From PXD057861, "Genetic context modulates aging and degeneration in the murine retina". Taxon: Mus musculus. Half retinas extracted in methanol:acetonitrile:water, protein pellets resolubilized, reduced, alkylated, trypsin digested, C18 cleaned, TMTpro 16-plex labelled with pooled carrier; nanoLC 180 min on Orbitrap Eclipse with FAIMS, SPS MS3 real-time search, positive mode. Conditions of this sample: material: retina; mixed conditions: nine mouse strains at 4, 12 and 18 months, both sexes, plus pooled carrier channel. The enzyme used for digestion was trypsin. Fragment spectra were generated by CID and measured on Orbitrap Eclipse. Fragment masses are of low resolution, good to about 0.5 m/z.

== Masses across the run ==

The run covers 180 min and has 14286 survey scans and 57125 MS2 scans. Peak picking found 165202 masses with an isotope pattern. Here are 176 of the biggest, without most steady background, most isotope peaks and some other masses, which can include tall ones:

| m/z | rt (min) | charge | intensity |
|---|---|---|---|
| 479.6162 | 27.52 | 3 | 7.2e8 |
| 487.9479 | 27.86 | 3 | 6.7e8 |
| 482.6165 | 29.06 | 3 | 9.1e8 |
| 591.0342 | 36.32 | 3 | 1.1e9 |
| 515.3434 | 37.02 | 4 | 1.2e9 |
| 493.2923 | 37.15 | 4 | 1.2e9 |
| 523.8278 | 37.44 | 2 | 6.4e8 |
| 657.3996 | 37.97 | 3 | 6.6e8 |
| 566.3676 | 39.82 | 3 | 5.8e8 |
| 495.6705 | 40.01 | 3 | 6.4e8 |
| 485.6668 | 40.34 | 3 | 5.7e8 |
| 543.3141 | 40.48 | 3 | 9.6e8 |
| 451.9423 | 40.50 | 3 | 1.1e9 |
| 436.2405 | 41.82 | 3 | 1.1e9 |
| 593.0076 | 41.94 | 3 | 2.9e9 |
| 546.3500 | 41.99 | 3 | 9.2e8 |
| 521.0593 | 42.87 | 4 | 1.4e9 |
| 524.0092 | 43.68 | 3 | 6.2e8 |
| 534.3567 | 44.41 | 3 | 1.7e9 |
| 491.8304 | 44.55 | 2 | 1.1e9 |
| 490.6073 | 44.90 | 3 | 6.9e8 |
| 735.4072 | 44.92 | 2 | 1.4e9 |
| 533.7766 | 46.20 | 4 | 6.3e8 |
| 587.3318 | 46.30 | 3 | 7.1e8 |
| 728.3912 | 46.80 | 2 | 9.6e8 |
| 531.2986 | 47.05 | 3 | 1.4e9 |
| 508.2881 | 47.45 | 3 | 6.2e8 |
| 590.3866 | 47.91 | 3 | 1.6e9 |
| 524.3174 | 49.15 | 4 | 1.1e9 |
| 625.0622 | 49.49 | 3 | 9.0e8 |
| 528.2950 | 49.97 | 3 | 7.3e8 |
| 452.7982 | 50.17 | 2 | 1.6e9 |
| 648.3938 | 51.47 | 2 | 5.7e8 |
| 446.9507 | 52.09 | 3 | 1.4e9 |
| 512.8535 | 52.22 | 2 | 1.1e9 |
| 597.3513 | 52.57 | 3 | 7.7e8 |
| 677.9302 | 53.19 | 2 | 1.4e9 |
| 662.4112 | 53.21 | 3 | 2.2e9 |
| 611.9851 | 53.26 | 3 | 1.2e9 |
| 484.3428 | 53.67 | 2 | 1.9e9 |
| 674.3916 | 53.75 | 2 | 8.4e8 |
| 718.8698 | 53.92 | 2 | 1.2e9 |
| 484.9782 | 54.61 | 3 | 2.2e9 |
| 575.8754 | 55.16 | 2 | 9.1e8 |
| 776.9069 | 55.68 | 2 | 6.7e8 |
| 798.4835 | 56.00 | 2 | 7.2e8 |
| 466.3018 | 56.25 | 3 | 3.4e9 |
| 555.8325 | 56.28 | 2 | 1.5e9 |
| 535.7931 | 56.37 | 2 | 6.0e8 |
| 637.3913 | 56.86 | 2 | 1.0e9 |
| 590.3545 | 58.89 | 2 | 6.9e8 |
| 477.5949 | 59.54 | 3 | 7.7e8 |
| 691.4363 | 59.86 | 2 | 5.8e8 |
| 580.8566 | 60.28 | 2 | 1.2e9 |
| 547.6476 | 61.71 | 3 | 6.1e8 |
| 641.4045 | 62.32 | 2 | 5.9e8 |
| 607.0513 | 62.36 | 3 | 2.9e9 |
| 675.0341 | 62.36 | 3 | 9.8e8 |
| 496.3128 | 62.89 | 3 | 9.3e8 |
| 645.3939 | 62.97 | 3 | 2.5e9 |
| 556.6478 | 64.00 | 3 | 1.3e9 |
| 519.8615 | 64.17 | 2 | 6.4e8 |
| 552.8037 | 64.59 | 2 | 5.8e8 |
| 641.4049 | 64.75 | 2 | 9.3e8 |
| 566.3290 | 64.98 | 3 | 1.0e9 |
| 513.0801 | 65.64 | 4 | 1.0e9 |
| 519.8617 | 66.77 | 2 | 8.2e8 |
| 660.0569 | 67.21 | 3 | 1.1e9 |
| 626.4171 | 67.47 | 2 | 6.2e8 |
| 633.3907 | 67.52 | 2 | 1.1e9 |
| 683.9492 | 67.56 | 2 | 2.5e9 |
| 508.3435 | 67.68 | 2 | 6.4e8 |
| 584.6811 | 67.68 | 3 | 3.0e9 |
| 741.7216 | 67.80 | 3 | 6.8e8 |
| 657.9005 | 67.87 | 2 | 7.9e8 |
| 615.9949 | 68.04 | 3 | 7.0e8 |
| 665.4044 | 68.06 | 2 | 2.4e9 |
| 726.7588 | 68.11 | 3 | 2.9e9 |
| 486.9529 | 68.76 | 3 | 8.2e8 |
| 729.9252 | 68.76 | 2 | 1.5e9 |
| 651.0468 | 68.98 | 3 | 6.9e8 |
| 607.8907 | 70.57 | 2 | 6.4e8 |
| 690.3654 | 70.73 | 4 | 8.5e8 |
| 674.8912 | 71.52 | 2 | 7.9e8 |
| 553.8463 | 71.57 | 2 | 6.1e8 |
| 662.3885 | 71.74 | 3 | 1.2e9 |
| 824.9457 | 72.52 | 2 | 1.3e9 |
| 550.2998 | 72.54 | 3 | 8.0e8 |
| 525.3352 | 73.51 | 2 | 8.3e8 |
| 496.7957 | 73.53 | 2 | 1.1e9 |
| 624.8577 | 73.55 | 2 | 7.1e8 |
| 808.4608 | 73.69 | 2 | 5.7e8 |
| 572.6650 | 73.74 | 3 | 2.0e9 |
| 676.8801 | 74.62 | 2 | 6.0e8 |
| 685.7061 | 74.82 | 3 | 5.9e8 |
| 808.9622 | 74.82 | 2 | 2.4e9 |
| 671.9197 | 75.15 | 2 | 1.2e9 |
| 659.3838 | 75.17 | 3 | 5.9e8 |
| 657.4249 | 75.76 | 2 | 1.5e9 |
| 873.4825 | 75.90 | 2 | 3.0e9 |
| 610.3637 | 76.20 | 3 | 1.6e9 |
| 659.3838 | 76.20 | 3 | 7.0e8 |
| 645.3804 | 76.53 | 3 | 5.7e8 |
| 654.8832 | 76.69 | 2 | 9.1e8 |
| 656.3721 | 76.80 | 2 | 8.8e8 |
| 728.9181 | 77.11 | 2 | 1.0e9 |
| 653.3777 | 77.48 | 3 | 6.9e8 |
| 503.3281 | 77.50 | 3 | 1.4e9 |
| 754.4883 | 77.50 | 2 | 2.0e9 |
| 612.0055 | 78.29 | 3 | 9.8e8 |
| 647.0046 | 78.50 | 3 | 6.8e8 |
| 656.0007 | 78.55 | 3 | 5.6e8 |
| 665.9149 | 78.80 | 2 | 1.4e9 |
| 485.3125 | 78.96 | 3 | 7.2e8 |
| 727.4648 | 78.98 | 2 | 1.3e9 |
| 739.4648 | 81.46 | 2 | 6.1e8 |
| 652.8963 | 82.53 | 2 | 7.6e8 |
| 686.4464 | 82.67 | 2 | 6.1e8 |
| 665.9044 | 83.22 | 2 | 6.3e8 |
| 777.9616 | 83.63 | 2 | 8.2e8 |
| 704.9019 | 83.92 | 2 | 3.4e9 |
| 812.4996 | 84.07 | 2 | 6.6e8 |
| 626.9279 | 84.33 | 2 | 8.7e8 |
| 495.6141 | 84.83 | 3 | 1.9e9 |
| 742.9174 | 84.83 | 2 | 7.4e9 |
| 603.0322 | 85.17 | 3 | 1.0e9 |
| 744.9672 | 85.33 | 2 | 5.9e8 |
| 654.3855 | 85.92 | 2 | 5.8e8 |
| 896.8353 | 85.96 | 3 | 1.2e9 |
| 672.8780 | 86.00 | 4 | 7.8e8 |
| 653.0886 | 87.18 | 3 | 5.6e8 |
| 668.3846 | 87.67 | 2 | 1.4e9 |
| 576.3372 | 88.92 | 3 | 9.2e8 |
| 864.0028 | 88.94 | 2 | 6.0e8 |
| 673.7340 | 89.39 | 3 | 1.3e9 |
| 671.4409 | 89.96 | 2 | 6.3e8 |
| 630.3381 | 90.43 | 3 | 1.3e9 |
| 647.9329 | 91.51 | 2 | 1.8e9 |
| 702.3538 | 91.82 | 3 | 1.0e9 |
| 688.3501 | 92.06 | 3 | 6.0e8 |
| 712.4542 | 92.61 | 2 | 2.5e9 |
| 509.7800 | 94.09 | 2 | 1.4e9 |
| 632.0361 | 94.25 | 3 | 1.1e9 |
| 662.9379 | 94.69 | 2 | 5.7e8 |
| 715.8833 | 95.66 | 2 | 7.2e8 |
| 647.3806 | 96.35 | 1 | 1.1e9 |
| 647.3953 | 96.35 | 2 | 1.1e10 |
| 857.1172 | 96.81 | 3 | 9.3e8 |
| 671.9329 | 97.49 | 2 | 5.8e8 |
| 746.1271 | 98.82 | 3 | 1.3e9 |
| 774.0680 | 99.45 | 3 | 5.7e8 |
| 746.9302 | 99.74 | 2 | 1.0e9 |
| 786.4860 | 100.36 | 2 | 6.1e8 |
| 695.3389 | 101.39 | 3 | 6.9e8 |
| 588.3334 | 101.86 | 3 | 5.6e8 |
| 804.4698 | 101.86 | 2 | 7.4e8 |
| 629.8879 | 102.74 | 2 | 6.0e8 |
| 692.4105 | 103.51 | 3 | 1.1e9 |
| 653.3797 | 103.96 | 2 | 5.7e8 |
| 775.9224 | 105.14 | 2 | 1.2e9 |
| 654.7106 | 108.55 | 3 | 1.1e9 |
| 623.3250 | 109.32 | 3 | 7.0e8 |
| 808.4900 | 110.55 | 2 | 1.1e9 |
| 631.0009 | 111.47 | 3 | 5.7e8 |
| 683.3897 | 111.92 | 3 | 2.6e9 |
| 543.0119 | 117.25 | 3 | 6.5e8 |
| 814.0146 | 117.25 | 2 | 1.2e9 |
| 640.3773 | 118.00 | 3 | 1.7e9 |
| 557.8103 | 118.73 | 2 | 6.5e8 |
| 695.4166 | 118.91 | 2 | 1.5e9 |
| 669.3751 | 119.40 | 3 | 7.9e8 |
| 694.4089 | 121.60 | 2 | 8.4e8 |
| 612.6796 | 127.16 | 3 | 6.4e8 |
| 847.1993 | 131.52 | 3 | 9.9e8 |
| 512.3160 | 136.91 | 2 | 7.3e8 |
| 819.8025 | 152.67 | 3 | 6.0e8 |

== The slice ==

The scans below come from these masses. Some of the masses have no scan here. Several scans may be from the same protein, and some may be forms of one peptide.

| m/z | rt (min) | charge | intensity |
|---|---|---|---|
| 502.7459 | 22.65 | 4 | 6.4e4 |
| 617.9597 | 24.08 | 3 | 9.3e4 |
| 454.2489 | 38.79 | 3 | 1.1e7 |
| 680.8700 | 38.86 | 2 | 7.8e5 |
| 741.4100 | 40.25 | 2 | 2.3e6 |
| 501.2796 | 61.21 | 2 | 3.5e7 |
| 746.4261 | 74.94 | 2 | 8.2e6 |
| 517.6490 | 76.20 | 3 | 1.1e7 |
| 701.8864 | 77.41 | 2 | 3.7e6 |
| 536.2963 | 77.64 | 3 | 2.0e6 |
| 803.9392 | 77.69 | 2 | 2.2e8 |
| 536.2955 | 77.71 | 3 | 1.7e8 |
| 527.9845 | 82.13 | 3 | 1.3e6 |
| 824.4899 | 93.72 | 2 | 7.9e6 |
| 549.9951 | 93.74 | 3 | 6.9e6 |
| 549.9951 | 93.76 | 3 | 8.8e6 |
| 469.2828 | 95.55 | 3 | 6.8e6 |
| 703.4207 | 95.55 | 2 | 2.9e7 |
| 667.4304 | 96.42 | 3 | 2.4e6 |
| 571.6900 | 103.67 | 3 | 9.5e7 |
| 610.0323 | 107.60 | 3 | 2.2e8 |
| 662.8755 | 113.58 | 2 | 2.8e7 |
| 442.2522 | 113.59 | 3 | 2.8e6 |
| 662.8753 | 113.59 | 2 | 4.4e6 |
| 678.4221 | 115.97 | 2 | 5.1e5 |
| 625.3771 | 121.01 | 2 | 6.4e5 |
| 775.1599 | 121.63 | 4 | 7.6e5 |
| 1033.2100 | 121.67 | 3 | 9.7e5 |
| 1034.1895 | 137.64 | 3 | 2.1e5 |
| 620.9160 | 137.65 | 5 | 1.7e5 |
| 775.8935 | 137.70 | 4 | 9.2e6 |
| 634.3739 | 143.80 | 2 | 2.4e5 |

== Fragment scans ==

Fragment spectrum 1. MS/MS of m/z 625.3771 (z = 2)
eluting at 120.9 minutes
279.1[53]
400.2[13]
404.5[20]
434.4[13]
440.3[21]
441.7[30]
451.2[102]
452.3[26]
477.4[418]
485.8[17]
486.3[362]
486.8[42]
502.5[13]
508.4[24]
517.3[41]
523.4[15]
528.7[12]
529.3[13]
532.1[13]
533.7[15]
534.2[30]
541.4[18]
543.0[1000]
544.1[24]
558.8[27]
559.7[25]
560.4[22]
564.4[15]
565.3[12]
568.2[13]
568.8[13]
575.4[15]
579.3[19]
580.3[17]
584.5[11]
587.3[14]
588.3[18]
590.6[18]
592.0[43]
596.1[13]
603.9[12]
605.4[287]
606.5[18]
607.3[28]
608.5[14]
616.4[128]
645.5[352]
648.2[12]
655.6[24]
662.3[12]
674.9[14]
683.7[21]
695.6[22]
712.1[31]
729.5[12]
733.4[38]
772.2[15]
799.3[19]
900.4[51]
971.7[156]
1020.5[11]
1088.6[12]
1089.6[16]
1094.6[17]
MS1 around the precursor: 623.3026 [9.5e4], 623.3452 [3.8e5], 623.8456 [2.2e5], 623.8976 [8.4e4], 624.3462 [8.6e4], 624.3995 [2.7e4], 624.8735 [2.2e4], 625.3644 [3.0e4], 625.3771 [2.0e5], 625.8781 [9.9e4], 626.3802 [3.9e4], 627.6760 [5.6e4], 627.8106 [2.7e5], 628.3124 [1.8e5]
Possible peptides:
- [TMTpro]-VLQPGTALF | 99%
Protein: Guanine nucleotide exchange factor MSS4 (Rabif, Q91X96)
Annotated peaks:
m/z 279.1: y2
m/z 451.2: y4
m/z 452.3: y4 iso1
m/z 508.4: y5
m/z 517.3: b2
m/z 605.4: y6
m/z 606.5: y6 iso1
m/z 616.4: prec-H2O^2+
m/z 645.5: b3
m/z 733.4: y7
m/z 900.4: b6
m/z 971.7: b7

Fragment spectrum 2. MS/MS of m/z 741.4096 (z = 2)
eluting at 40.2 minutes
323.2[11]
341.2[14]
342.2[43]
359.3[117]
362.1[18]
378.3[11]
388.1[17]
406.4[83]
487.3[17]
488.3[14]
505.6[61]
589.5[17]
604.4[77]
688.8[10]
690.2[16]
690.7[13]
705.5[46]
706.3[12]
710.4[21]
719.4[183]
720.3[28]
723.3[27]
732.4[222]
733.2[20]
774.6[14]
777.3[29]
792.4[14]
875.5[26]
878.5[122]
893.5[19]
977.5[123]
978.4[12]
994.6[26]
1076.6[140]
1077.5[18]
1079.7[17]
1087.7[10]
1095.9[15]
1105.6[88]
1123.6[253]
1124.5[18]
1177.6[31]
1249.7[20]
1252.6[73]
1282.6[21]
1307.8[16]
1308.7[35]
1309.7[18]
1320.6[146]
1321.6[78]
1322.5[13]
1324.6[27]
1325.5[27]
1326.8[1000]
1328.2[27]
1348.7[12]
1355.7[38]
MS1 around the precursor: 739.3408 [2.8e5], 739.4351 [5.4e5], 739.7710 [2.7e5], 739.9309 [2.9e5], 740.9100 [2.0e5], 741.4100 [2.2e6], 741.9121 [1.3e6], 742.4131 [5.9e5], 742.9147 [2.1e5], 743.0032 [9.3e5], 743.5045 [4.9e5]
Possible peptides:
- [TMTpro]-TVVTSTTEPSR | 99%
Protein: Glucosidase 2 subunit beta (Prkcsh, O08795)
Annotated peaks:
m/z 342.2: y3-NH3
m/z 359.3: y3
m/z 406.4: b1
m/z 505.6: b2
m/z 604.4: b3
m/z 705.5: b4
m/z 706.3: b4 iso1
m/z 732.4: prec-H2O^2+
m/z 777.3: y7
m/z 875.5: b6-H2O
m/z 878.5: y8
m/z 977.5: y9
m/z 978.4: y9 iso1
m/z 994.6: b7
m/z 1076.6: y10
m/z 1077.5: y10 iso1
m/z 1105.6: b8-H2O
m/z 1123.6: b8
m/z 1124.5: b8 iso1

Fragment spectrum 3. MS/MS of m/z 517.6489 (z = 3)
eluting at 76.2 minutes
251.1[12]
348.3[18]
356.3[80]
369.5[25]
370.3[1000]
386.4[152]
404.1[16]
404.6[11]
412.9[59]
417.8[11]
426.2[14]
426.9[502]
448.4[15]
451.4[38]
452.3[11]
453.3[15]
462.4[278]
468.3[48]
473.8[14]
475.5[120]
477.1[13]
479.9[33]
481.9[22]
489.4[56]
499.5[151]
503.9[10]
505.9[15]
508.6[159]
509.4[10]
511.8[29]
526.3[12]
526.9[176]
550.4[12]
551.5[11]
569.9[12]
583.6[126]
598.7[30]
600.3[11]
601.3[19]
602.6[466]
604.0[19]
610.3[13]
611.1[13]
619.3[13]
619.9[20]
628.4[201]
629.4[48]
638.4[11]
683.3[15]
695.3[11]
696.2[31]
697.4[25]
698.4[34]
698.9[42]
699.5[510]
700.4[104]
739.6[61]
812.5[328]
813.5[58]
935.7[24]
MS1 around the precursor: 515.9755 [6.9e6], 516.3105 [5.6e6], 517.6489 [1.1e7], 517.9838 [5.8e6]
Possible peptides:
- [TMTpro]-LALHLAEIPNR | 99%
Protein: N6-Methyl-AMP deaminase (Mapda, Q80SY6)
Annotated peaks:
m/z 370.3: b4^2+
m/z 386.4: y3
m/z 426.9: b5^2+
m/z 462.4: b6^2+
m/z 475.5: y8^2+
m/z 489.4: b2
m/z 499.5: y4
m/z 511.8: prec-H2O^3+
m/z 526.9: b7^2+
m/z 583.6: b8^2+
m/z 602.6: b3
m/z 628.4: y5
m/z 629.4: y5 iso1
m/z 699.5: y6
m/z 700.4: y6 iso1
m/z 739.6: b4
m/z 812.5: y7
m/z 813.5: y7 iso1

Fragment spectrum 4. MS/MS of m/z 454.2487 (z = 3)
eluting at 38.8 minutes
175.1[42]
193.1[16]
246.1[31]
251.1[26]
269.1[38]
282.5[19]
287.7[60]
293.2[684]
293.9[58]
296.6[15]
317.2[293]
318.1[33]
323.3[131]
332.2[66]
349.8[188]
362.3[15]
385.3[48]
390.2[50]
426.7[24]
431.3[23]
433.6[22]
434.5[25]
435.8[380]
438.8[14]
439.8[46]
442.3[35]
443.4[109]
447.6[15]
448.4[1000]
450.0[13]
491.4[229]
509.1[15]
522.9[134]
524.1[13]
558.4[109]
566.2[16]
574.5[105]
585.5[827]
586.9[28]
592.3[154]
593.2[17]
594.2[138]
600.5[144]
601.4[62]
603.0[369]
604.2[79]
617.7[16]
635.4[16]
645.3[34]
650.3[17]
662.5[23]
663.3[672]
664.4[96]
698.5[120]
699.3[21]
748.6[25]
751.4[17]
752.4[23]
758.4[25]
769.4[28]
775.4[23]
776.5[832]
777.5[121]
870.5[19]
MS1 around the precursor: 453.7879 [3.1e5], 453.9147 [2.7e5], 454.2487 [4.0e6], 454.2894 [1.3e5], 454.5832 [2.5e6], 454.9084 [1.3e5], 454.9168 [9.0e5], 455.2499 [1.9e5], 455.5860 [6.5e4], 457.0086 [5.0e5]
Possible peptides:
- [TMTpro]-GETALHMAAR | 99%
Protein: Ankyrin-2 (Ank2, Q8C8R3) (or a close relative)
Annotated peaks:
m/z 175.1: y1
m/z 246.1: y2
m/z 293.2: y5^2+
m/z 317.2: y3
m/z 349.8: y6^2+
m/z 385.3: y7^2+
m/z 431.3: y4-NH3
m/z 435.8: y8^2+
m/z 491.4: b2
m/z 522.9: b7^2+
m/z 558.4: b8^2+
m/z 592.3: b3
m/z 593.2: b3 iso1
m/z 594.2: b9^2+
m/z 663.3: b4
m/z 664.4: b4 iso1
m/z 698.5: y6
m/z 699.3: y6 iso1
m/z 752.4: y7-NH3
m/z 769.4: y7
m/z 776.5: b5
m/z 777.5: b5 iso1
m/z 870.5: y8

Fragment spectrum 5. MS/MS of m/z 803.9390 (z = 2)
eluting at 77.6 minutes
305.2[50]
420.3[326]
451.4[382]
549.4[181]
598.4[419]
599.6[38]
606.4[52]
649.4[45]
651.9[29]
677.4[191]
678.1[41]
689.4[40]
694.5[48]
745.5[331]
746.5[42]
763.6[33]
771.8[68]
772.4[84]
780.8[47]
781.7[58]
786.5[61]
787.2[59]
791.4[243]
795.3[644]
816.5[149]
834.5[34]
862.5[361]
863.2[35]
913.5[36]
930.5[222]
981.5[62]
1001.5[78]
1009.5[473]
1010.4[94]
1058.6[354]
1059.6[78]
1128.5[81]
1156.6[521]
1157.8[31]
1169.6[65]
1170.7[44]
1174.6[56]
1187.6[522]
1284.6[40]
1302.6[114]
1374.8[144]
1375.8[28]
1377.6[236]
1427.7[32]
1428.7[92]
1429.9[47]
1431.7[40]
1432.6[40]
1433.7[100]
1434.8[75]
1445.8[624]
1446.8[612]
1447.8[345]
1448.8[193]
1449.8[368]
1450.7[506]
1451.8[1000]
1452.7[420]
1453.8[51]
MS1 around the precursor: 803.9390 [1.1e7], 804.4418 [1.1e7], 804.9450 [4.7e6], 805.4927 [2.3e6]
Possible peptides:
- [TMTpro]-DEGANAFFK[TMTpro] | 99%
Protein: ADP/ATP translocase 1 (Slc25a4, P48962)
Annotated peaks:
m/z 420.3: b1
m/z 451.4: y1
m/z 549.4: b2
m/z 598.4: y2
m/z 599.6: y2 iso1
m/z 606.4: b3
m/z 649.4: a4
m/z 677.4: b4
m/z 745.5: y3
m/z 746.5: y3 iso1
m/z 791.4: b5
m/z 795.3: prec-H2O^2+
m/z 816.5: y4
m/z 834.5: a6
m/z 862.5: b6
m/z 913.5: y5-NH3
m/z 930.5: y5
m/z 981.5: a7
m/z 1001.5: y6
m/z 1009.5: b7
m/z 1010.4: b7 iso1
m/z 1058.6: y7
m/z 1059.6: y7 iso1
m/z 1156.6: b8
m/z 1157.8: b8 iso1
m/z 1169.6: y8-H2O
m/z 1187.6: y8

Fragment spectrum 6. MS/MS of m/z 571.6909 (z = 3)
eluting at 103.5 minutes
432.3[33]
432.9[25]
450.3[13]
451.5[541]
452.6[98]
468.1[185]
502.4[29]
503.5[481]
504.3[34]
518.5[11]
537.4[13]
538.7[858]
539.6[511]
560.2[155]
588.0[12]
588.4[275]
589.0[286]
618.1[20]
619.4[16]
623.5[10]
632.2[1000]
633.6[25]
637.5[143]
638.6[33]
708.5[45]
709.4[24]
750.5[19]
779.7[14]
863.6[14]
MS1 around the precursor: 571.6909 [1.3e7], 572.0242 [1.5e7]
Possible peptides:
- [TMTpro]-FLAGGIAAAVSK[TMTpro] | 99%
Protein: ADP/ATP translocase 1 (Slc25a4, P48962)
Annotated peaks:
m/z 432.3: b6^2+
m/z 451.5: y1
m/z 452.6: y1 iso1
m/z 468.1: b7^2+
m/z 503.5: b8^2+
m/z 538.7: y2 or b9^2+
m/z 588.4: b10^2+
m/z 632.2: b11^2+
m/z 637.5: y3
m/z 638.6: y3 iso1
m/z 708.5: y4
m/z 709.4: y4 iso1
m/z 863.6: b6

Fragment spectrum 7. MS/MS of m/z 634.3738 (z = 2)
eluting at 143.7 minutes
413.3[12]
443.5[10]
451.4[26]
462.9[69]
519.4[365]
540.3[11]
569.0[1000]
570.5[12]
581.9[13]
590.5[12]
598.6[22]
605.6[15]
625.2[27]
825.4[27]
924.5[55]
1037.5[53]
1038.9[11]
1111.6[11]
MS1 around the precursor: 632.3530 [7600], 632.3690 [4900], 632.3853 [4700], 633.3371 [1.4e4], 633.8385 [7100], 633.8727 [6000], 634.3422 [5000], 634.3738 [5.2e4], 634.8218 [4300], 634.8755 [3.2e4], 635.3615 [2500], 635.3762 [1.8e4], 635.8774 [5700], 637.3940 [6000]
Possible peptides:
- [TMTpro]-GMGGAFVLVL | 90%
Protein: ADP/ATP translocase 1 (Slc25a4, P48962) (or a close relative)
Annotated peaks:
m/z 625.2: prec-H2O^2+
m/z 825.4: b6
m/z 924.5: b7
m/z 1037.5: b8

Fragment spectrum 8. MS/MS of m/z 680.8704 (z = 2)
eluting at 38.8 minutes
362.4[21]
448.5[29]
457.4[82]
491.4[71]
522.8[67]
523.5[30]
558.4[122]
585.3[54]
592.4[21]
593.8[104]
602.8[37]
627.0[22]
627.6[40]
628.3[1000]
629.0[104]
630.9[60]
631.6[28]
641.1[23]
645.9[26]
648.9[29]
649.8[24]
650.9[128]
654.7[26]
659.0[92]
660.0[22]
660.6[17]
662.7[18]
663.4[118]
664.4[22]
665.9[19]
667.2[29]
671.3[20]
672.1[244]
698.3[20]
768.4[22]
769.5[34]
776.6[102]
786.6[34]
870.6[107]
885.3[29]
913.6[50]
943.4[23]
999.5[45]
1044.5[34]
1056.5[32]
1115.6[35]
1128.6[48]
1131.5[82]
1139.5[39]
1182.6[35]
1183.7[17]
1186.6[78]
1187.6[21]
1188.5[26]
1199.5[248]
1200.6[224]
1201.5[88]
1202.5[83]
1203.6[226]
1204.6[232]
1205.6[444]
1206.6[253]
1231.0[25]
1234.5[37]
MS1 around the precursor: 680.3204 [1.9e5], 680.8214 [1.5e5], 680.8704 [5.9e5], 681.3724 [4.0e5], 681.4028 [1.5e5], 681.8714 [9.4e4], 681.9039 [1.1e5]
The same neutral mass as scan 4, at another charge and at about the same time. Shared peaks include that scan's b2, b3, b4, b5, b8^2+, b9^2+, y7 and y8.
Possible peptides:
- [TMTpro]-GETALHMAAR | 99%
Protein: Ankyrin-2 (Ank2, Q8C8R3) (or a close relative)
Annotated peaks:
m/z 362.4: b1
m/z 457.4: b6^2+
m/z 491.4: b2
m/z 558.4: b8^2+
m/z 592.4: b3
m/z 593.8: b9^2+
m/z 663.4: b4
m/z 664.4: b4 iso1
m/z 672.1: prec-H2O^2+
m/z 769.5: y7
m/z 776.6: b5
m/z 870.6: y8
m/z 913.6: b6
m/z 999.5: y9
m/z 1115.6: b8
m/z 1186.6: b9
m/z 1187.6: b9 iso1

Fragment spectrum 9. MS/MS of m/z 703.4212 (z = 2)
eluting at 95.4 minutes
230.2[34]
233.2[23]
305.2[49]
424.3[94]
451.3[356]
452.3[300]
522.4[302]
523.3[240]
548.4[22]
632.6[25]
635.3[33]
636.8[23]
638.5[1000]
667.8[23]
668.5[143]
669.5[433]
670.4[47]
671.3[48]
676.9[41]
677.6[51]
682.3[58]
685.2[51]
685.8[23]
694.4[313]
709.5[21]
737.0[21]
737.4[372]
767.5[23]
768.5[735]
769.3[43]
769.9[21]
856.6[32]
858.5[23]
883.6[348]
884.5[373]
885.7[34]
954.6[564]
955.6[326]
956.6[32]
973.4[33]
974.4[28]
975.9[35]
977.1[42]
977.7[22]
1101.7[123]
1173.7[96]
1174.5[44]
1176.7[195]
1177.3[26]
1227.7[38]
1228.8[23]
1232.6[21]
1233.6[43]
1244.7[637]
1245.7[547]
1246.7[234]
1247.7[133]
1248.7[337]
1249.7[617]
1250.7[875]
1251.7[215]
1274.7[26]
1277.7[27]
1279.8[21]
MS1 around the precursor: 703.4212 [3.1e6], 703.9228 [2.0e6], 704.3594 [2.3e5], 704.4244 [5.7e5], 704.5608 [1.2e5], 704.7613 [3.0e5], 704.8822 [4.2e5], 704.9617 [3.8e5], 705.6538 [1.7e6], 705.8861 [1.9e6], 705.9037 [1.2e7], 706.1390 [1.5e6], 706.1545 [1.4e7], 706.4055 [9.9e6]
Possible peptides:
- [TMTpro]-FADVFAK[TMTpro] | 99%
Protein: Alpha-methylacyl-CoA racemase (Amacr, O09174)
Annotated peaks:
m/z 424.3: a1
m/z 451.3: y1
m/z 452.3: b1
m/z 522.4: y2
m/z 638.5: b3
m/z 669.5: y3
m/z 670.4: y3 iso1
m/z 694.4: prec-H2O^2+
m/z 709.5: a4
m/z 737.4: b4
m/z 768.5: y4
m/z 769.3: y4 iso1
m/z 856.6: a5
m/z 883.6: y5
m/z 884.5: b5
m/z 885.7: b5 iso1
m/z 954.6: y6

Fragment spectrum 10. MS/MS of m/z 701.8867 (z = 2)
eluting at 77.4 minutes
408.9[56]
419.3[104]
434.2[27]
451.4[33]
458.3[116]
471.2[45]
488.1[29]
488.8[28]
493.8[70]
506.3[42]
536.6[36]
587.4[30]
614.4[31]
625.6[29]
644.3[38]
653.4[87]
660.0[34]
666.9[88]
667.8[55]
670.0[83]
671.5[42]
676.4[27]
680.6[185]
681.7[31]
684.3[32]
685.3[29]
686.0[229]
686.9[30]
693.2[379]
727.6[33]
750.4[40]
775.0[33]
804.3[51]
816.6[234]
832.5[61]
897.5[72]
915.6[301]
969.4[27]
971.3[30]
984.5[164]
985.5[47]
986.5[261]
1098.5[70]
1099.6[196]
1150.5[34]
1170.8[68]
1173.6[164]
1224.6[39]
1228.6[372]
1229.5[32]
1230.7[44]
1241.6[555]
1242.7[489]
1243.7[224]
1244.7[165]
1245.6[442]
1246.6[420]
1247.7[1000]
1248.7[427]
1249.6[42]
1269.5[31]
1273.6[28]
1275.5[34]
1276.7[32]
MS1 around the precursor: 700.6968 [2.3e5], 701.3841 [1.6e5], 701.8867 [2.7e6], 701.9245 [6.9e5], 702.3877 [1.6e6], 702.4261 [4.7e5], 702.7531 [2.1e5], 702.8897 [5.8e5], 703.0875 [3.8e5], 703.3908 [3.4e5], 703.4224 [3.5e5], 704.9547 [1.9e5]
Possible peptides:
- [TMTpro]-NSFYVALER | 99%
Protein: Guanine nucleotide exchange factor MSS4 (Rabif, Q91X96)
Annotated peaks:
m/z 419.3: b1
m/z 471.2: y4-NH3
m/z 506.3: b2
m/z 587.4: y5
m/z 653.4: b3
m/z 693.2: prec-H2O^2+
m/z 750.4: y6
m/z 816.6: b4
m/z 915.6: b5
m/z 984.5: y8
m/z 985.5: y8 iso1
m/z 986.5: b6
m/z 1099.6: b7
m/z 1228.6: b8
m/z 1229.5: b8 iso1

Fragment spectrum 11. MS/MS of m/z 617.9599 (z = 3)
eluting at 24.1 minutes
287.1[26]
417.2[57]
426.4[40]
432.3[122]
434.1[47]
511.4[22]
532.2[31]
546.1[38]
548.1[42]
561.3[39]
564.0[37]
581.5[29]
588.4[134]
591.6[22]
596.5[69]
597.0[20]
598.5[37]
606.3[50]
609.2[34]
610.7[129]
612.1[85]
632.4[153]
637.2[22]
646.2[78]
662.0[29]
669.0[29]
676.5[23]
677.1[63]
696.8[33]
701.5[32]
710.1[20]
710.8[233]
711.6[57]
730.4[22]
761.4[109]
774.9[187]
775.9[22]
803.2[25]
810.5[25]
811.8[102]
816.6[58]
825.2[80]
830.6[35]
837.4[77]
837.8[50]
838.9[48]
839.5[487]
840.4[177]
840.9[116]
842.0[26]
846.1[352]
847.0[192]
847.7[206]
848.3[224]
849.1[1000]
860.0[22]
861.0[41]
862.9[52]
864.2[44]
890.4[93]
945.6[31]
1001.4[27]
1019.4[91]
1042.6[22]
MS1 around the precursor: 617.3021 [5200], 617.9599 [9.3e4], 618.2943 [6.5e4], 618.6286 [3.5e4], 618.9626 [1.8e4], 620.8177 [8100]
Possible peptides:
- [TMTpro]-ENEREEEAEQER | 99%
Protein: Neurosecretory protein VGF (Vgf, Q0VGU4)
Annotated peaks:
m/z 432.3: y3
m/z 561.3: y4
m/z 588.4: y9^2+
m/z 610.7: b7^2+
m/z 612.1: prec-H2O^3+
m/z 632.4: y5
m/z 710.8: b9^2+
m/z 761.4: y6
m/z 774.9: b10^2+
m/z 839.5: b11^2+
m/z 890.4: y7
m/z 1019.4: y8

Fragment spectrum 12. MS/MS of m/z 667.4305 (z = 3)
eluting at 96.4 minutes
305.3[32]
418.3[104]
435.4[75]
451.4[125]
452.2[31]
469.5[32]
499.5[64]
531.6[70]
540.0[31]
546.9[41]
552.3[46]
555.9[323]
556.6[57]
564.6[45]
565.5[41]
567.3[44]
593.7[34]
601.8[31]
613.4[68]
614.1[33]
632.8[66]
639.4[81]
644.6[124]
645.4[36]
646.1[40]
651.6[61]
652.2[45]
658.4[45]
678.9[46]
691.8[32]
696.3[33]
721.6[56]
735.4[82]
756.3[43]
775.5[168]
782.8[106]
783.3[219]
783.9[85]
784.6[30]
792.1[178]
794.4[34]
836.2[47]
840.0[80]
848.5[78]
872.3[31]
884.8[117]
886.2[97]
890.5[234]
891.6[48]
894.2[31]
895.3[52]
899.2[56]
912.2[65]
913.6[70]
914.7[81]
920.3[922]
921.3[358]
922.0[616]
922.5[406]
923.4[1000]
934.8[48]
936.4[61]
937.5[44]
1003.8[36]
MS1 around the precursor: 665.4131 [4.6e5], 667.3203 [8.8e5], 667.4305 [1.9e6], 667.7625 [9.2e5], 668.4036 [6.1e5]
Possible peptides:
- [TMTpro]-ILLMDLNK[TMTpro]K[TMTpro] | 99%
Protein: Serum paraoxonase/arylesterase 1 (Pon1, P52430)
Annotated peaks:
m/z 418.3: b1
m/z 451.4: y1
m/z 452.2: y1 iso1
m/z 555.9: y4^2+
m/z 613.4: y5^2+
m/z 644.6: b3
m/z 678.9: y6^2+
m/z 735.4: y7^2+
m/z 775.5: b4 or b8^2+
m/z 792.1: y8^2+
m/z 890.5: b5
m/z 891.6: b5 iso1
m/z 1003.8: b6

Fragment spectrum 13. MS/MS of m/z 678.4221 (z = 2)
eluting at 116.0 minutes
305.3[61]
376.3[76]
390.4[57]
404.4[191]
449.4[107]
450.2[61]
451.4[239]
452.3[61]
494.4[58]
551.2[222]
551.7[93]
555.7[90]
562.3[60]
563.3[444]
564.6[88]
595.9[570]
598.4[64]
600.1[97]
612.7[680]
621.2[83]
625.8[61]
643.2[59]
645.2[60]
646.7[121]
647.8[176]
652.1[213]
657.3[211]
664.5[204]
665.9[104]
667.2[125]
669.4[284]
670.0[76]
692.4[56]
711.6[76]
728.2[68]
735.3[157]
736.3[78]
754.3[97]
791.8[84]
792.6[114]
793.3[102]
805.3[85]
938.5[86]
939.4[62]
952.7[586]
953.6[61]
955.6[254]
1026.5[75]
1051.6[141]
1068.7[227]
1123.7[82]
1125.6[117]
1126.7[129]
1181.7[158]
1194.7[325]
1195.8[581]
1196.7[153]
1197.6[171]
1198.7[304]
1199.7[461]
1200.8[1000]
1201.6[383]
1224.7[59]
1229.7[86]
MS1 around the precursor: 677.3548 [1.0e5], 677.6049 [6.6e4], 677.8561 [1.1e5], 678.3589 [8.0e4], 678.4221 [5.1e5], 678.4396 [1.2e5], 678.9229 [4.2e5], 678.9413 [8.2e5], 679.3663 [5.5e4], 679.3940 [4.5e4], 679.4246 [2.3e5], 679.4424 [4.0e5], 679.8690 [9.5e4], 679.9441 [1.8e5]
Possible peptides:
- [TMTpro]-VFLYQILR | 98%
Protein: Serine/threonine-protein kinase NLK (Nlk, O54949)
Annotated peaks:
m/z 376.3: a1
m/z 404.4: b1
m/z 664.5: b3
m/z 669.4: prec-H2O^2+
m/z 692.4: y5
m/z 938.5: b5-NH3
m/z 939.4: b5-NH3 iso1
m/z 952.7: y7
m/z 953.6: y7 iso1
m/z 955.6: b5
m/z 1051.6: b6-NH3
m/z 1068.7: b6
m/z 1181.7: b7

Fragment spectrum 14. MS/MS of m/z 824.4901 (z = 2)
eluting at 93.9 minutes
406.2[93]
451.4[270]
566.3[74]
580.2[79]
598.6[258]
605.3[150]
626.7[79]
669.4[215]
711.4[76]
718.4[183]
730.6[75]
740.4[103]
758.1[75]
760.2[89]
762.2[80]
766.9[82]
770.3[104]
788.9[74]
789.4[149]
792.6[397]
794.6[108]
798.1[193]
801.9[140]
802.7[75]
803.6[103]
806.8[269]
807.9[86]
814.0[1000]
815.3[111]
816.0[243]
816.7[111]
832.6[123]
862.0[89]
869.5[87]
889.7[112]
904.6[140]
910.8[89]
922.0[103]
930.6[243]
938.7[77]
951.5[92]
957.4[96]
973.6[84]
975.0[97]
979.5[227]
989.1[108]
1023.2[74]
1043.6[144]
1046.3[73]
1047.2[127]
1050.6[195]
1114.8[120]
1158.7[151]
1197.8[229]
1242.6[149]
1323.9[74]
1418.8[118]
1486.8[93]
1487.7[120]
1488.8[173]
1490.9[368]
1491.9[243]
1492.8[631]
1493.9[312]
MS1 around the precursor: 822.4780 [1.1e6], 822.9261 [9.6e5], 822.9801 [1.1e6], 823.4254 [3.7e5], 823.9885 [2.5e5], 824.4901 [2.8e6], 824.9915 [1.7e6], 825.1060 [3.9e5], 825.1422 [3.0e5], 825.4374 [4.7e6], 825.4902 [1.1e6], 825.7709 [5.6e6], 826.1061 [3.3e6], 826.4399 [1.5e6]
Possible peptides:
- [TMTpro]-TQALNFAFK[TMTpro] | 99%
Protein: ADP/ATP translocase 1 (Slc25a4, P48962) (or a close relative)
Annotated peaks:
m/z 406.2: b1
m/z 451.4: y1
m/z 580.2: y2-H2O
m/z 605.3: b3
m/z 669.4: y3
m/z 718.4: b4
m/z 832.6: b5
m/z 930.6: y5
m/z 979.5: b6
m/z 1043.6: y6
m/z 1050.6: b7
m/z 1114.8: y7
m/z 1197.8: b8
m/z 1242.6: y8

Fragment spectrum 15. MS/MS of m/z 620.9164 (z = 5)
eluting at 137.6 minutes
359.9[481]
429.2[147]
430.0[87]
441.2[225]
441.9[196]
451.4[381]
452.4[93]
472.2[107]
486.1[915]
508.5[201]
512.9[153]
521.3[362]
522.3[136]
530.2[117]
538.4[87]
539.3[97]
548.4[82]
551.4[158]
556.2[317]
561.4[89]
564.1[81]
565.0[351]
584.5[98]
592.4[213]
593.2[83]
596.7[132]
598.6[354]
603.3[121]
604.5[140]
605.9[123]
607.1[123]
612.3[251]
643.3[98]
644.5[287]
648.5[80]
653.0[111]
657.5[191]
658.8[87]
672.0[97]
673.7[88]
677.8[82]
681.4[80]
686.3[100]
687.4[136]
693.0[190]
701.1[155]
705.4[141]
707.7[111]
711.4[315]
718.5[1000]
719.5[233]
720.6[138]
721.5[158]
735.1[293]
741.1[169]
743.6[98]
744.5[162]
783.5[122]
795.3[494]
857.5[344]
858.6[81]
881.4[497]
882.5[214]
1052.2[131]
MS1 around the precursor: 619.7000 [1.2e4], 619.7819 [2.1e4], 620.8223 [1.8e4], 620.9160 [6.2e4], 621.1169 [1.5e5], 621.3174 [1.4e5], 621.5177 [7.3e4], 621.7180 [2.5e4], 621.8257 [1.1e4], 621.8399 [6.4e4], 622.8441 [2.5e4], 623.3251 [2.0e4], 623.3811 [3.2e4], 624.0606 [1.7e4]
Possible peptides:
- [TMTpro]-YFAGNLASGGAAGATSLC[Carbamidomethyl]FVYPLDFAR | 90%
Protein: ADP/ATP translocase 1 (Slc25a4, P48962) (or a close relative)
Annotated peaks:
m/z 359.9: y6^2+
m/z 508.5: y4
m/z 686.3: b3
m/z 718.5: y6
m/z 719.5: y6 iso1
m/z 721.5: b13^2+
m/z 743.6: b4
m/z 795.3: y13^2+
m/z 857.5: b5
m/z 858.6: b5 iso1
m/z 881.4: y7
m/z 882.5: y7 iso1

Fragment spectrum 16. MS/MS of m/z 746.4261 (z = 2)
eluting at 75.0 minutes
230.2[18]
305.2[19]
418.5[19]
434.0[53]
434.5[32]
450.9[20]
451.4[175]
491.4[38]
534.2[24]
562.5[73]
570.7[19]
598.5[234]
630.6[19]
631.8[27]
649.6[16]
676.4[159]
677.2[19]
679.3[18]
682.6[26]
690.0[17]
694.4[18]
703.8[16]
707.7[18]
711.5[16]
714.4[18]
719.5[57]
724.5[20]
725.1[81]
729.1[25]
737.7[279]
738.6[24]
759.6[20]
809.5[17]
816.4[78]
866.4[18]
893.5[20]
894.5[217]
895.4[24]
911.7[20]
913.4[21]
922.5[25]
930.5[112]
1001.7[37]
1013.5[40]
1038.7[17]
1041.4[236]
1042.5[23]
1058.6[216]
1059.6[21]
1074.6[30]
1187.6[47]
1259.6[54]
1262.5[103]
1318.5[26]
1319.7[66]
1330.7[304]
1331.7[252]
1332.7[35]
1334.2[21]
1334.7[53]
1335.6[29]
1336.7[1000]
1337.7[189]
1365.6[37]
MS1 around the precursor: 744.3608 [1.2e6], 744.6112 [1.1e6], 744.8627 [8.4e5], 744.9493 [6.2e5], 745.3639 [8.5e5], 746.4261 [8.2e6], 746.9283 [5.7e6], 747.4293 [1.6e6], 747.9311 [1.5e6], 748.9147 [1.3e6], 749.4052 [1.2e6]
Relative to scan 5, this peptide measures about 115.03 Da lighter. Shared peaks include scan 5's y1, y2, y4, y5, y6 and y7. Moved by the same mass: scan 5's b3 to 491.4 (b2 here), b4 to 562.5 (b3 here), b5 to 676.4 (b4 here), b7 to 894.5 (b6 here), b8 to 1041.4 (b7 here).
Possible peptides:
- [TMTpro]-EGANAFFK[TMTpro] | 99%
Protein: ADP/ATP translocase 1 (Slc25a4, P48962)
Annotated peaks:
m/z 451.4: y1
m/z 491.4: b2
m/z 534.2: a3
m/z 562.5: b3
m/z 598.5: y2
m/z 676.4: b4
m/z 719.5: a5
m/z 737.7: prec-H2O^2+
m/z 816.4: y4
m/z 894.5: b6
m/z 895.4: b6 iso1
m/z 930.5: y5
m/z 1001.7: y6
m/z 1013.5: a7
m/z 1041.4: b7
m/z 1042.5: b7 iso1
m/z 1058.6: y7
m/z 1059.6: y7 iso1

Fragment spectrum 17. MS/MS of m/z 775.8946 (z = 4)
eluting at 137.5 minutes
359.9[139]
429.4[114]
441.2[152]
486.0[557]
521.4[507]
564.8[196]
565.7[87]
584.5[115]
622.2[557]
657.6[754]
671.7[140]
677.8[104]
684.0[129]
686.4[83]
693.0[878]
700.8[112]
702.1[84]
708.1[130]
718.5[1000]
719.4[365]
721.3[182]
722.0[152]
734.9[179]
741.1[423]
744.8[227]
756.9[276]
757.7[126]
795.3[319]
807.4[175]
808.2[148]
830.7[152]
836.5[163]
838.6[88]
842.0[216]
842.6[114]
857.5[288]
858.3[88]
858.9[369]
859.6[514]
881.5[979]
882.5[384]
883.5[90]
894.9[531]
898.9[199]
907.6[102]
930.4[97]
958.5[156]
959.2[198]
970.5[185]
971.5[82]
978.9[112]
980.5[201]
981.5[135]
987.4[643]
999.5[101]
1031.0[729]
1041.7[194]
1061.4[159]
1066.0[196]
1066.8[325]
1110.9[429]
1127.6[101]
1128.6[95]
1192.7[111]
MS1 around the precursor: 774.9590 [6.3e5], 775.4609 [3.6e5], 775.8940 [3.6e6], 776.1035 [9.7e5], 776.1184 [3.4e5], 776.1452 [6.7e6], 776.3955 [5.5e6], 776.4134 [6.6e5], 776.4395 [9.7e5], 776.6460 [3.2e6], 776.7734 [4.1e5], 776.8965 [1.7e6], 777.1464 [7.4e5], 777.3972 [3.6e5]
The same neutral mass as scan 15, in a different charge state and at about the same time. Shared peaks include that scan's b3, b5, b13^2+, y6, y6^2+, y7 and y13^2+.
Possible peptides:
- [TMTpro]-YFAGNLASGGAAGATSLC[Carbamidomethyl]FVYPLDFAR | 99%
Protein: ADP/ATP translocase 1 (Slc25a4, P48962) (or a close relative)
Annotated peaks:
m/z 359.9: y6^2+
m/z 686.4: b3
m/z 718.5: y6
m/z 719.4: y6 iso1
m/z 721.3: b13^2+
m/z 756.9: b14^2+
m/z 795.3: y13^2+
m/z 807.4: b15^2+
m/z 830.7: y14^2+
m/z 857.5: b5
m/z 858.9: y15^2+
m/z 881.5: y7
m/z 882.5: y7 iso1
m/z 894.9: y16^2+
m/z 907.6: b17^2+
m/z 930.4: y17^2+
m/z 958.5: y18^2+
m/z 970.5: b6
m/z 971.5: b6 iso1
m/z 980.5: y8
m/z 981.5: y8 iso1
m/z 987.4: b18^2+ or y19^2+
m/z 1041.7: b7
m/z 1061.4: b19^2+
m/z 1066.0: y21^2+
m/z 1110.9: b20^2+
m/z 1127.6: y9

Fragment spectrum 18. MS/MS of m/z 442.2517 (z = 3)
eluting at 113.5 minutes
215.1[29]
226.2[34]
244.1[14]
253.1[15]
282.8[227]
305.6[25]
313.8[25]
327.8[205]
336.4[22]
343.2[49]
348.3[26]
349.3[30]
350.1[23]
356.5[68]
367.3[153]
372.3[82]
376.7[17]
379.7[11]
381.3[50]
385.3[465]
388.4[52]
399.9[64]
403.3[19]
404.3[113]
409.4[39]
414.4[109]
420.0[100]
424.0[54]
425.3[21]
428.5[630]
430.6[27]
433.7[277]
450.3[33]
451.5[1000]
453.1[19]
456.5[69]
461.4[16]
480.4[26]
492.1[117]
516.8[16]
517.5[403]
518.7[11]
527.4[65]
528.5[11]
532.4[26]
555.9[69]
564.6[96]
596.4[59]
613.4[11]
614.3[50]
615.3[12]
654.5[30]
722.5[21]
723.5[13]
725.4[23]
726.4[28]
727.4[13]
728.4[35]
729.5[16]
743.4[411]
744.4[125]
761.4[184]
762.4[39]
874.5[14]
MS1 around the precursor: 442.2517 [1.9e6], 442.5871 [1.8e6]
Possible peptides:
- [Acetyl]-GDQALSFLK[TMTpro] | 99%
Protein: ADP/ATP translocase 1 (Slc25a4, P48962)
Annotated peaks:
m/z 282.8: y2^2+
m/z 343.2: b3
m/z 356.5: y3^2+
m/z 372.3: b7-H2O^2+
m/z 381.3: b7^2+
m/z 399.9: y4^2+
m/z 414.4: b4
m/z 451.5: y1
m/z 456.5: y5^2+
m/z 492.1: y6^2+
m/z 527.4: b5
m/z 528.5: b5 iso1
m/z 555.9: y7^2+
m/z 564.6: y2
m/z 596.4: b6-H2O
m/z 761.4: b7
m/z 762.4: b7 iso1

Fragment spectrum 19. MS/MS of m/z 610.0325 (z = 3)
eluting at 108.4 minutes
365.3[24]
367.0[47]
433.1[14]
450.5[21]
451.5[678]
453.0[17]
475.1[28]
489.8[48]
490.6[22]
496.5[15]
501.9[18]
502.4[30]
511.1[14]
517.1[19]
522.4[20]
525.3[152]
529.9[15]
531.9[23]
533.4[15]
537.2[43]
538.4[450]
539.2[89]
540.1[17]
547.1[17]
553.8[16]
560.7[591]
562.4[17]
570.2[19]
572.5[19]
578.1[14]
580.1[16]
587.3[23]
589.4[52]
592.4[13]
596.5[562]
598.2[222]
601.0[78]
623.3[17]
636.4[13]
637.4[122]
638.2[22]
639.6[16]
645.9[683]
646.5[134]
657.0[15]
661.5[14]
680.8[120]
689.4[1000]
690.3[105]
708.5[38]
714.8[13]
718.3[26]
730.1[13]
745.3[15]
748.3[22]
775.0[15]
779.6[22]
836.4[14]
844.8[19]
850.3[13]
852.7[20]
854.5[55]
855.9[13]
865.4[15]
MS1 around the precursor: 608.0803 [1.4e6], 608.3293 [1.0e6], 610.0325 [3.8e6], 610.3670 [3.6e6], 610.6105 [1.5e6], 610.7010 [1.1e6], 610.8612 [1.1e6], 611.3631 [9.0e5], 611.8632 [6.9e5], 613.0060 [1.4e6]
Compared with scan 6, this peptide measures about 115.02 Da heavier. Recurring here: that scan's y1, y3 and y4. Shifted by that mass, divided by the ion's charge: scan 6's b6^2+ to 489.8 (b7^2+ here), b7^2+ to 525.3 (b8^2+ here), b8^2+ to 560.7 (b9^2+ here), b10^2+ to 645.9 (b11^2+ here), b11^2+ to 689.4 (b12^2+ here).
Possible peptides:
- [TMTpro]-DFLAGGIAAAVSK[TMTpro] | 99%
Protein: ADP/ATP translocase 1 (Slc25a4, P48962)
Annotated peaks:
m/z 451.5: y1
m/z 489.8: b7^2+
m/z 525.3: b8^2+
m/z 538.4: y2
m/z 539.2: y2 iso1
m/z 560.7: b9^2+
m/z 587.3: b10-H2O^2+
m/z 596.5: b10^2+
m/z 637.4: y3
m/z 638.2: y3 iso1
m/z 645.9: b11^2+
m/z 689.4: b12^2+
m/z 708.5: y4
m/z 779.6: y5

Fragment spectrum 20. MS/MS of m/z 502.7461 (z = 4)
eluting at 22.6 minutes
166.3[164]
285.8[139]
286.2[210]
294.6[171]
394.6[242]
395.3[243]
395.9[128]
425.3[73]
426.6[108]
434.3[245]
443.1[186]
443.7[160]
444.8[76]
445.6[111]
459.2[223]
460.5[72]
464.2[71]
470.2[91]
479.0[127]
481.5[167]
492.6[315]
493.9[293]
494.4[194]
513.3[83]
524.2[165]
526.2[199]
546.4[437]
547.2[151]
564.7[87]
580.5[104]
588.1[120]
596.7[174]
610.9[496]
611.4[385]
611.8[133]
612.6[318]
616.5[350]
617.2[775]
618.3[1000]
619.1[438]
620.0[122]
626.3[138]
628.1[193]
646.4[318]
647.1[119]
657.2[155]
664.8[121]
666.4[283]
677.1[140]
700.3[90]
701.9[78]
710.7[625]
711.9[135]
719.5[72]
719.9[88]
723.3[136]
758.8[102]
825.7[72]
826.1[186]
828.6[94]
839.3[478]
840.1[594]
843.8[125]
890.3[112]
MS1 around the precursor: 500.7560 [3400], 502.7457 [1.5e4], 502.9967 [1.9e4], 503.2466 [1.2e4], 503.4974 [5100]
Compared with scan 11, the neutral mass is about 156.10 Da heavier. Shared peaks include scan 11's b7^2+, b9^2+ and b11^2+. Moved by the same mass, divided by the ion's charge: scan 11's y9^2+ to 666.4 (y10^2+ here).
Possible peptides:
- [TMTpro]-ENEREEEAEQERR | 99%
Protein: Neurosecretory protein VGF (Vgf, Q0VGU4)
Annotated peaks:
m/z 166.3: y2^2+
m/z 394.6: y6^2+
m/z 434.3: b1
m/z 459.2: y7^2+
m/z 546.4: b6^2+
m/z 588.1: y4 or y9^2+
m/z 610.9: b7^2+
m/z 646.4: b8^2+
m/z 666.4: y10^2+
m/z 700.3: y5-NH3
m/z 701.9: b9-H2O^2+
m/z 710.7: b9^2+
m/z 839.3: b11^2+

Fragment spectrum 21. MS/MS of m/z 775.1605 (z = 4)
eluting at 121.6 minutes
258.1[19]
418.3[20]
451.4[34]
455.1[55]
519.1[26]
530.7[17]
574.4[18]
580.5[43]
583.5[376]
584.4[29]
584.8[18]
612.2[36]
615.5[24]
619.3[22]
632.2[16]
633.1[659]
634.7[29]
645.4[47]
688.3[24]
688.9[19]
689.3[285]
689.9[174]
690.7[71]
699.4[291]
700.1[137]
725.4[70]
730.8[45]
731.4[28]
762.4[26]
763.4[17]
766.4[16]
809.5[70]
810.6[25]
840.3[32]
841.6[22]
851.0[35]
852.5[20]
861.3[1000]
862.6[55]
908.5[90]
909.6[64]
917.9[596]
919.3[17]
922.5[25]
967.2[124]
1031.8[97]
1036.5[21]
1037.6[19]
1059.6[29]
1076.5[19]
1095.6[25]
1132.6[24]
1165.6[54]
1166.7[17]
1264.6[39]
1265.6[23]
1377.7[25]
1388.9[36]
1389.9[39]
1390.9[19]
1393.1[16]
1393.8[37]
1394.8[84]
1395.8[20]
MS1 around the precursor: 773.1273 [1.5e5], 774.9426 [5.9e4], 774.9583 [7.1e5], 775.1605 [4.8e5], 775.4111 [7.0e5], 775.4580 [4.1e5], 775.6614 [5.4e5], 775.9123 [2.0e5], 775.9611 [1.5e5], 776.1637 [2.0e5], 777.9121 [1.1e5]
Possible peptides:
- [TMTpro]-LFDEVQEVIYC[Carbamidomethyl]PAAVHNDLEK[TMTpro] | 99%
Protein: Secernin-3 (Scrn3, Q3TMH2)
Annotated peaks:
m/z 418.3: b1
m/z 451.4: y1
m/z 580.5: y2
m/z 583.5: b7^2+
m/z 615.5: y8^2+
m/z 633.1: b8^2+
m/z 689.3: b9^2+
m/z 699.4: y10^2+
m/z 809.5: b4
m/z 810.6: b4 iso1
m/z 851.0: b11^2+
m/z 861.3: y12^2+
m/z 908.5: b5
m/z 909.6: b5 iso1
m/z 917.9: y13^2+
m/z 922.5: y5
m/z 967.2: y14^2+
m/z 1031.8: y15^2+
m/z 1036.5: b6
m/z 1059.6: y6
m/z 1095.6: y16^2+
m/z 1165.6: b7
m/z 1166.7: b7 iso1
m/z 1264.6: b8
m/z 1265.6: b8 iso1
m/z 1377.7: b9

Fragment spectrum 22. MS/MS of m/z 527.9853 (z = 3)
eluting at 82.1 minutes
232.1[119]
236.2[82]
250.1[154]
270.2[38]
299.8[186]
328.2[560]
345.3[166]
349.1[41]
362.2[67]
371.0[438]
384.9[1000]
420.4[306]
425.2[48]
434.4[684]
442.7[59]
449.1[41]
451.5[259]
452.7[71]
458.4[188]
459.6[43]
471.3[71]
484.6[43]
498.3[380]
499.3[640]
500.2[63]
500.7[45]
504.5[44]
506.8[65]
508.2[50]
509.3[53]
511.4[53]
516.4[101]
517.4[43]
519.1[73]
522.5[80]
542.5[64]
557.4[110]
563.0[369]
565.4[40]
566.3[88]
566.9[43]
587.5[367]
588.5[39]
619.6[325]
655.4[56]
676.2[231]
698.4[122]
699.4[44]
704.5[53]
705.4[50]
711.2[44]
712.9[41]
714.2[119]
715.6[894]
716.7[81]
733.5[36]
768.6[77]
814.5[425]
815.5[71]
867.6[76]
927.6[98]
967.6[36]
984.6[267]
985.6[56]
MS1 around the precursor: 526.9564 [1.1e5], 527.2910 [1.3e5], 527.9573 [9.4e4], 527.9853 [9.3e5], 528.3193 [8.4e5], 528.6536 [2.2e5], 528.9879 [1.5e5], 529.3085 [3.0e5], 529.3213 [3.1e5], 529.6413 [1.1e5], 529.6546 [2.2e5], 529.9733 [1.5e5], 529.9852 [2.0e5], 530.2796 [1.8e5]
Possible peptides:
- [TMTpro]-GHVGLVQELLGR | 99%
Protein: Ankyrin-2 (Ank2, Q8C8R3)
Annotated peaks:
m/z 232.1: y2
m/z 250.1: b2^2+
m/z 299.8: b3^2+
m/z 328.2: b4^2+ or y3-NH3
m/z 345.3: y3
m/z 362.2: b1
m/z 384.9: b5^2+
m/z 434.4: b6^2+
m/z 458.4: y4
m/z 471.3: a2
m/z 498.3: b7^2+
m/z 499.3: b2
m/z 500.2: b2 iso1
m/z 542.5: y10^2+
m/z 563.0: b8^2+
m/z 587.5: y5
m/z 588.5: y5 iso1
m/z 619.6: b9^2+
m/z 655.4: b4
m/z 676.2: b10^2+
m/z 698.4: y6-NH3
m/z 699.4: y6-NH3 iso1
m/z 704.5: b11^2+
m/z 715.6: y6
m/z 716.7: y6 iso1
m/z 768.6: b5
m/z 814.5: y7
m/z 815.5: y7 iso1
m/z 867.6: b6
m/z 927.6: y8
m/z 984.6: y9
m/z 985.6: y9 iso1

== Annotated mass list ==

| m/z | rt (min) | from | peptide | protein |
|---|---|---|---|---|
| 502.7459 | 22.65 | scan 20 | [TMTpro]-ENEREEEAEQERR | Vgf |
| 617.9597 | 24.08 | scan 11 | [TMTpro]-ENEREEEAEQER | Vgf |
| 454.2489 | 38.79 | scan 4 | [TMTpro]-GETALHMAAR | Ank2 (or a close relative) |
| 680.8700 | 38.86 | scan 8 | [TMTpro]-GETALHMAAR | Ank2 (or a close relative) |
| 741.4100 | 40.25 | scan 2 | [TMTpro]-TVVTSTTEPSR | Prkcsh |
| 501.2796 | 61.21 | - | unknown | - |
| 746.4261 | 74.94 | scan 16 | [TMTpro]-EGANAFFK[TMTpro] | Slc25a4 |
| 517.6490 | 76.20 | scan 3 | [TMTpro]-LALHLAEIPNR | Mapda |
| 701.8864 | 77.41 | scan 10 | [TMTpro]-NSFYVALER | Rabif |
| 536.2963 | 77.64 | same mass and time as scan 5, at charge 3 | [TMTpro]-DEGANAFFK[TMTpro] | Slc25a4 |
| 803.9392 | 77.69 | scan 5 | [TMTpro]-DEGANAFFK[TMTpro] | Slc25a4 |
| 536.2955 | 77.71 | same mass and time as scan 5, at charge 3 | [TMTpro]-DEGANAFFK[TMTpro] | Slc25a4 |
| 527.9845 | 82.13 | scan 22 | [TMTpro]-GHVGLVQELLGR | Ank2 |
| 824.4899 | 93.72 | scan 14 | [TMTpro]-TQALNFAFK[TMTpro] | Slc25a4 (or a close relative) |
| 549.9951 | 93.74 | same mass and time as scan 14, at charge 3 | [TMTpro]-TQALNFAFK[TMTpro] | Slc25a4 (or a close relative) |
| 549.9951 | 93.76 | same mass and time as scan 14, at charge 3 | [TMTpro]-TQALNFAFK[TMTpro] | Slc25a4 (or a close relative) |
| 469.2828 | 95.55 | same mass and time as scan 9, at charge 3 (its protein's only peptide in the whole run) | [TMTpro]-FADVFAK[TMTpro] | Amacr (rests on one peptide) |
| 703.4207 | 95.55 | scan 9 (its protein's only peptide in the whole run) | [TMTpro]-FADVFAK[TMTpro] | Amacr (rests on one peptide) |
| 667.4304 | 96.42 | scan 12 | [TMTpro]-ILLMDLNK[TMTpro]K[TMTpro] | Pon1 |
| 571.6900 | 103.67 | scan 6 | [TMTpro]-FLAGGIAAAVSK[TMTpro] | Slc25a4 |
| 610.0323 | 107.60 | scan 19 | [TMTpro]-DFLAGGIAAAVSK[TMTpro] | Slc25a4 |
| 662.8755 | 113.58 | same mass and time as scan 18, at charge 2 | [Acetyl]-GDQALSFLK[TMTpro] | Slc25a4 |
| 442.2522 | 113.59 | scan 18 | [Acetyl]-GDQALSFLK[TMTpro] | Slc25a4 |
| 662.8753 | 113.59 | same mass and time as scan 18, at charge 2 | [Acetyl]-GDQALSFLK[TMTpro] | Slc25a4 |
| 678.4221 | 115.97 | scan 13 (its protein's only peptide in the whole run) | [TMTpro]-VFLYQILR | Nlk (rests on one peptide) |
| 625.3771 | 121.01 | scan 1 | [TMTpro]-VLQPGTALF | Rabif |
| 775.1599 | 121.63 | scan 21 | [TMTpro]-LFDEVQEVIYC[Carbamidomethyl]PAAVHNDLEK[TMTpro] | Scrn3 |
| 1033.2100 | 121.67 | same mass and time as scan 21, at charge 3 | [TMTpro]-LFDEVQEVIYC[Carbamidomethyl]PAAVHNDLEK[TMTpro] | Scrn3 |
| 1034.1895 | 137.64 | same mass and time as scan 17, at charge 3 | [TMTpro]-YFAGNLASGGAAGATSLC[Carbamidomethyl]FVYPLDFAR | Slc25a4 (or a close relative) |
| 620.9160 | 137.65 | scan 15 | [TMTpro]-YFAGNLASGGAAGATSLC[Carbamidomethyl]FVYPLDFAR | Slc25a4 (or a close relative) |
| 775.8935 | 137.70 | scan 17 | [TMTpro]-YFAGNLASGGAAGATSLC[Carbamidomethyl]FVYPLDFAR | Slc25a4 (or a close relative) |
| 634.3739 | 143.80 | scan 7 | [TMTpro]-GMGGAFVLVL | Slc25a4 (or a close relative) |

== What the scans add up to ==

- Scans 1 and 10: 2 peptides of Guanine nucleotide exchange factor MSS4 (Rabif, Q91X96). These scans cover residues 30-38 and 111-119 of its 123 residues.
- Scans 4, 8 and 22: 2 peptides of Ankyrin-2 (Ank2, Q8C8R3). These scans cover residues 75-86 and 464-473 of its 3898 residues. 1 of the peptides could also come from a close relative.
- Scans 5, 6, 7, 14, 15, 16, 17, 18 and 19: 8 peptides of ADP/ATP translocase 1 (Slc25a4, P48962). These scans cover residues 2-23, 84-92, 112-138, 264-272 and 281-290 of its 298 residues. 3 of the peptides could also come from a close relative.
- Scans 11 and 20: 2 peptides of Neurosecretory protein VGF (Vgf, Q0VGU4). These scans cover residues 362-374 of its 617 residues.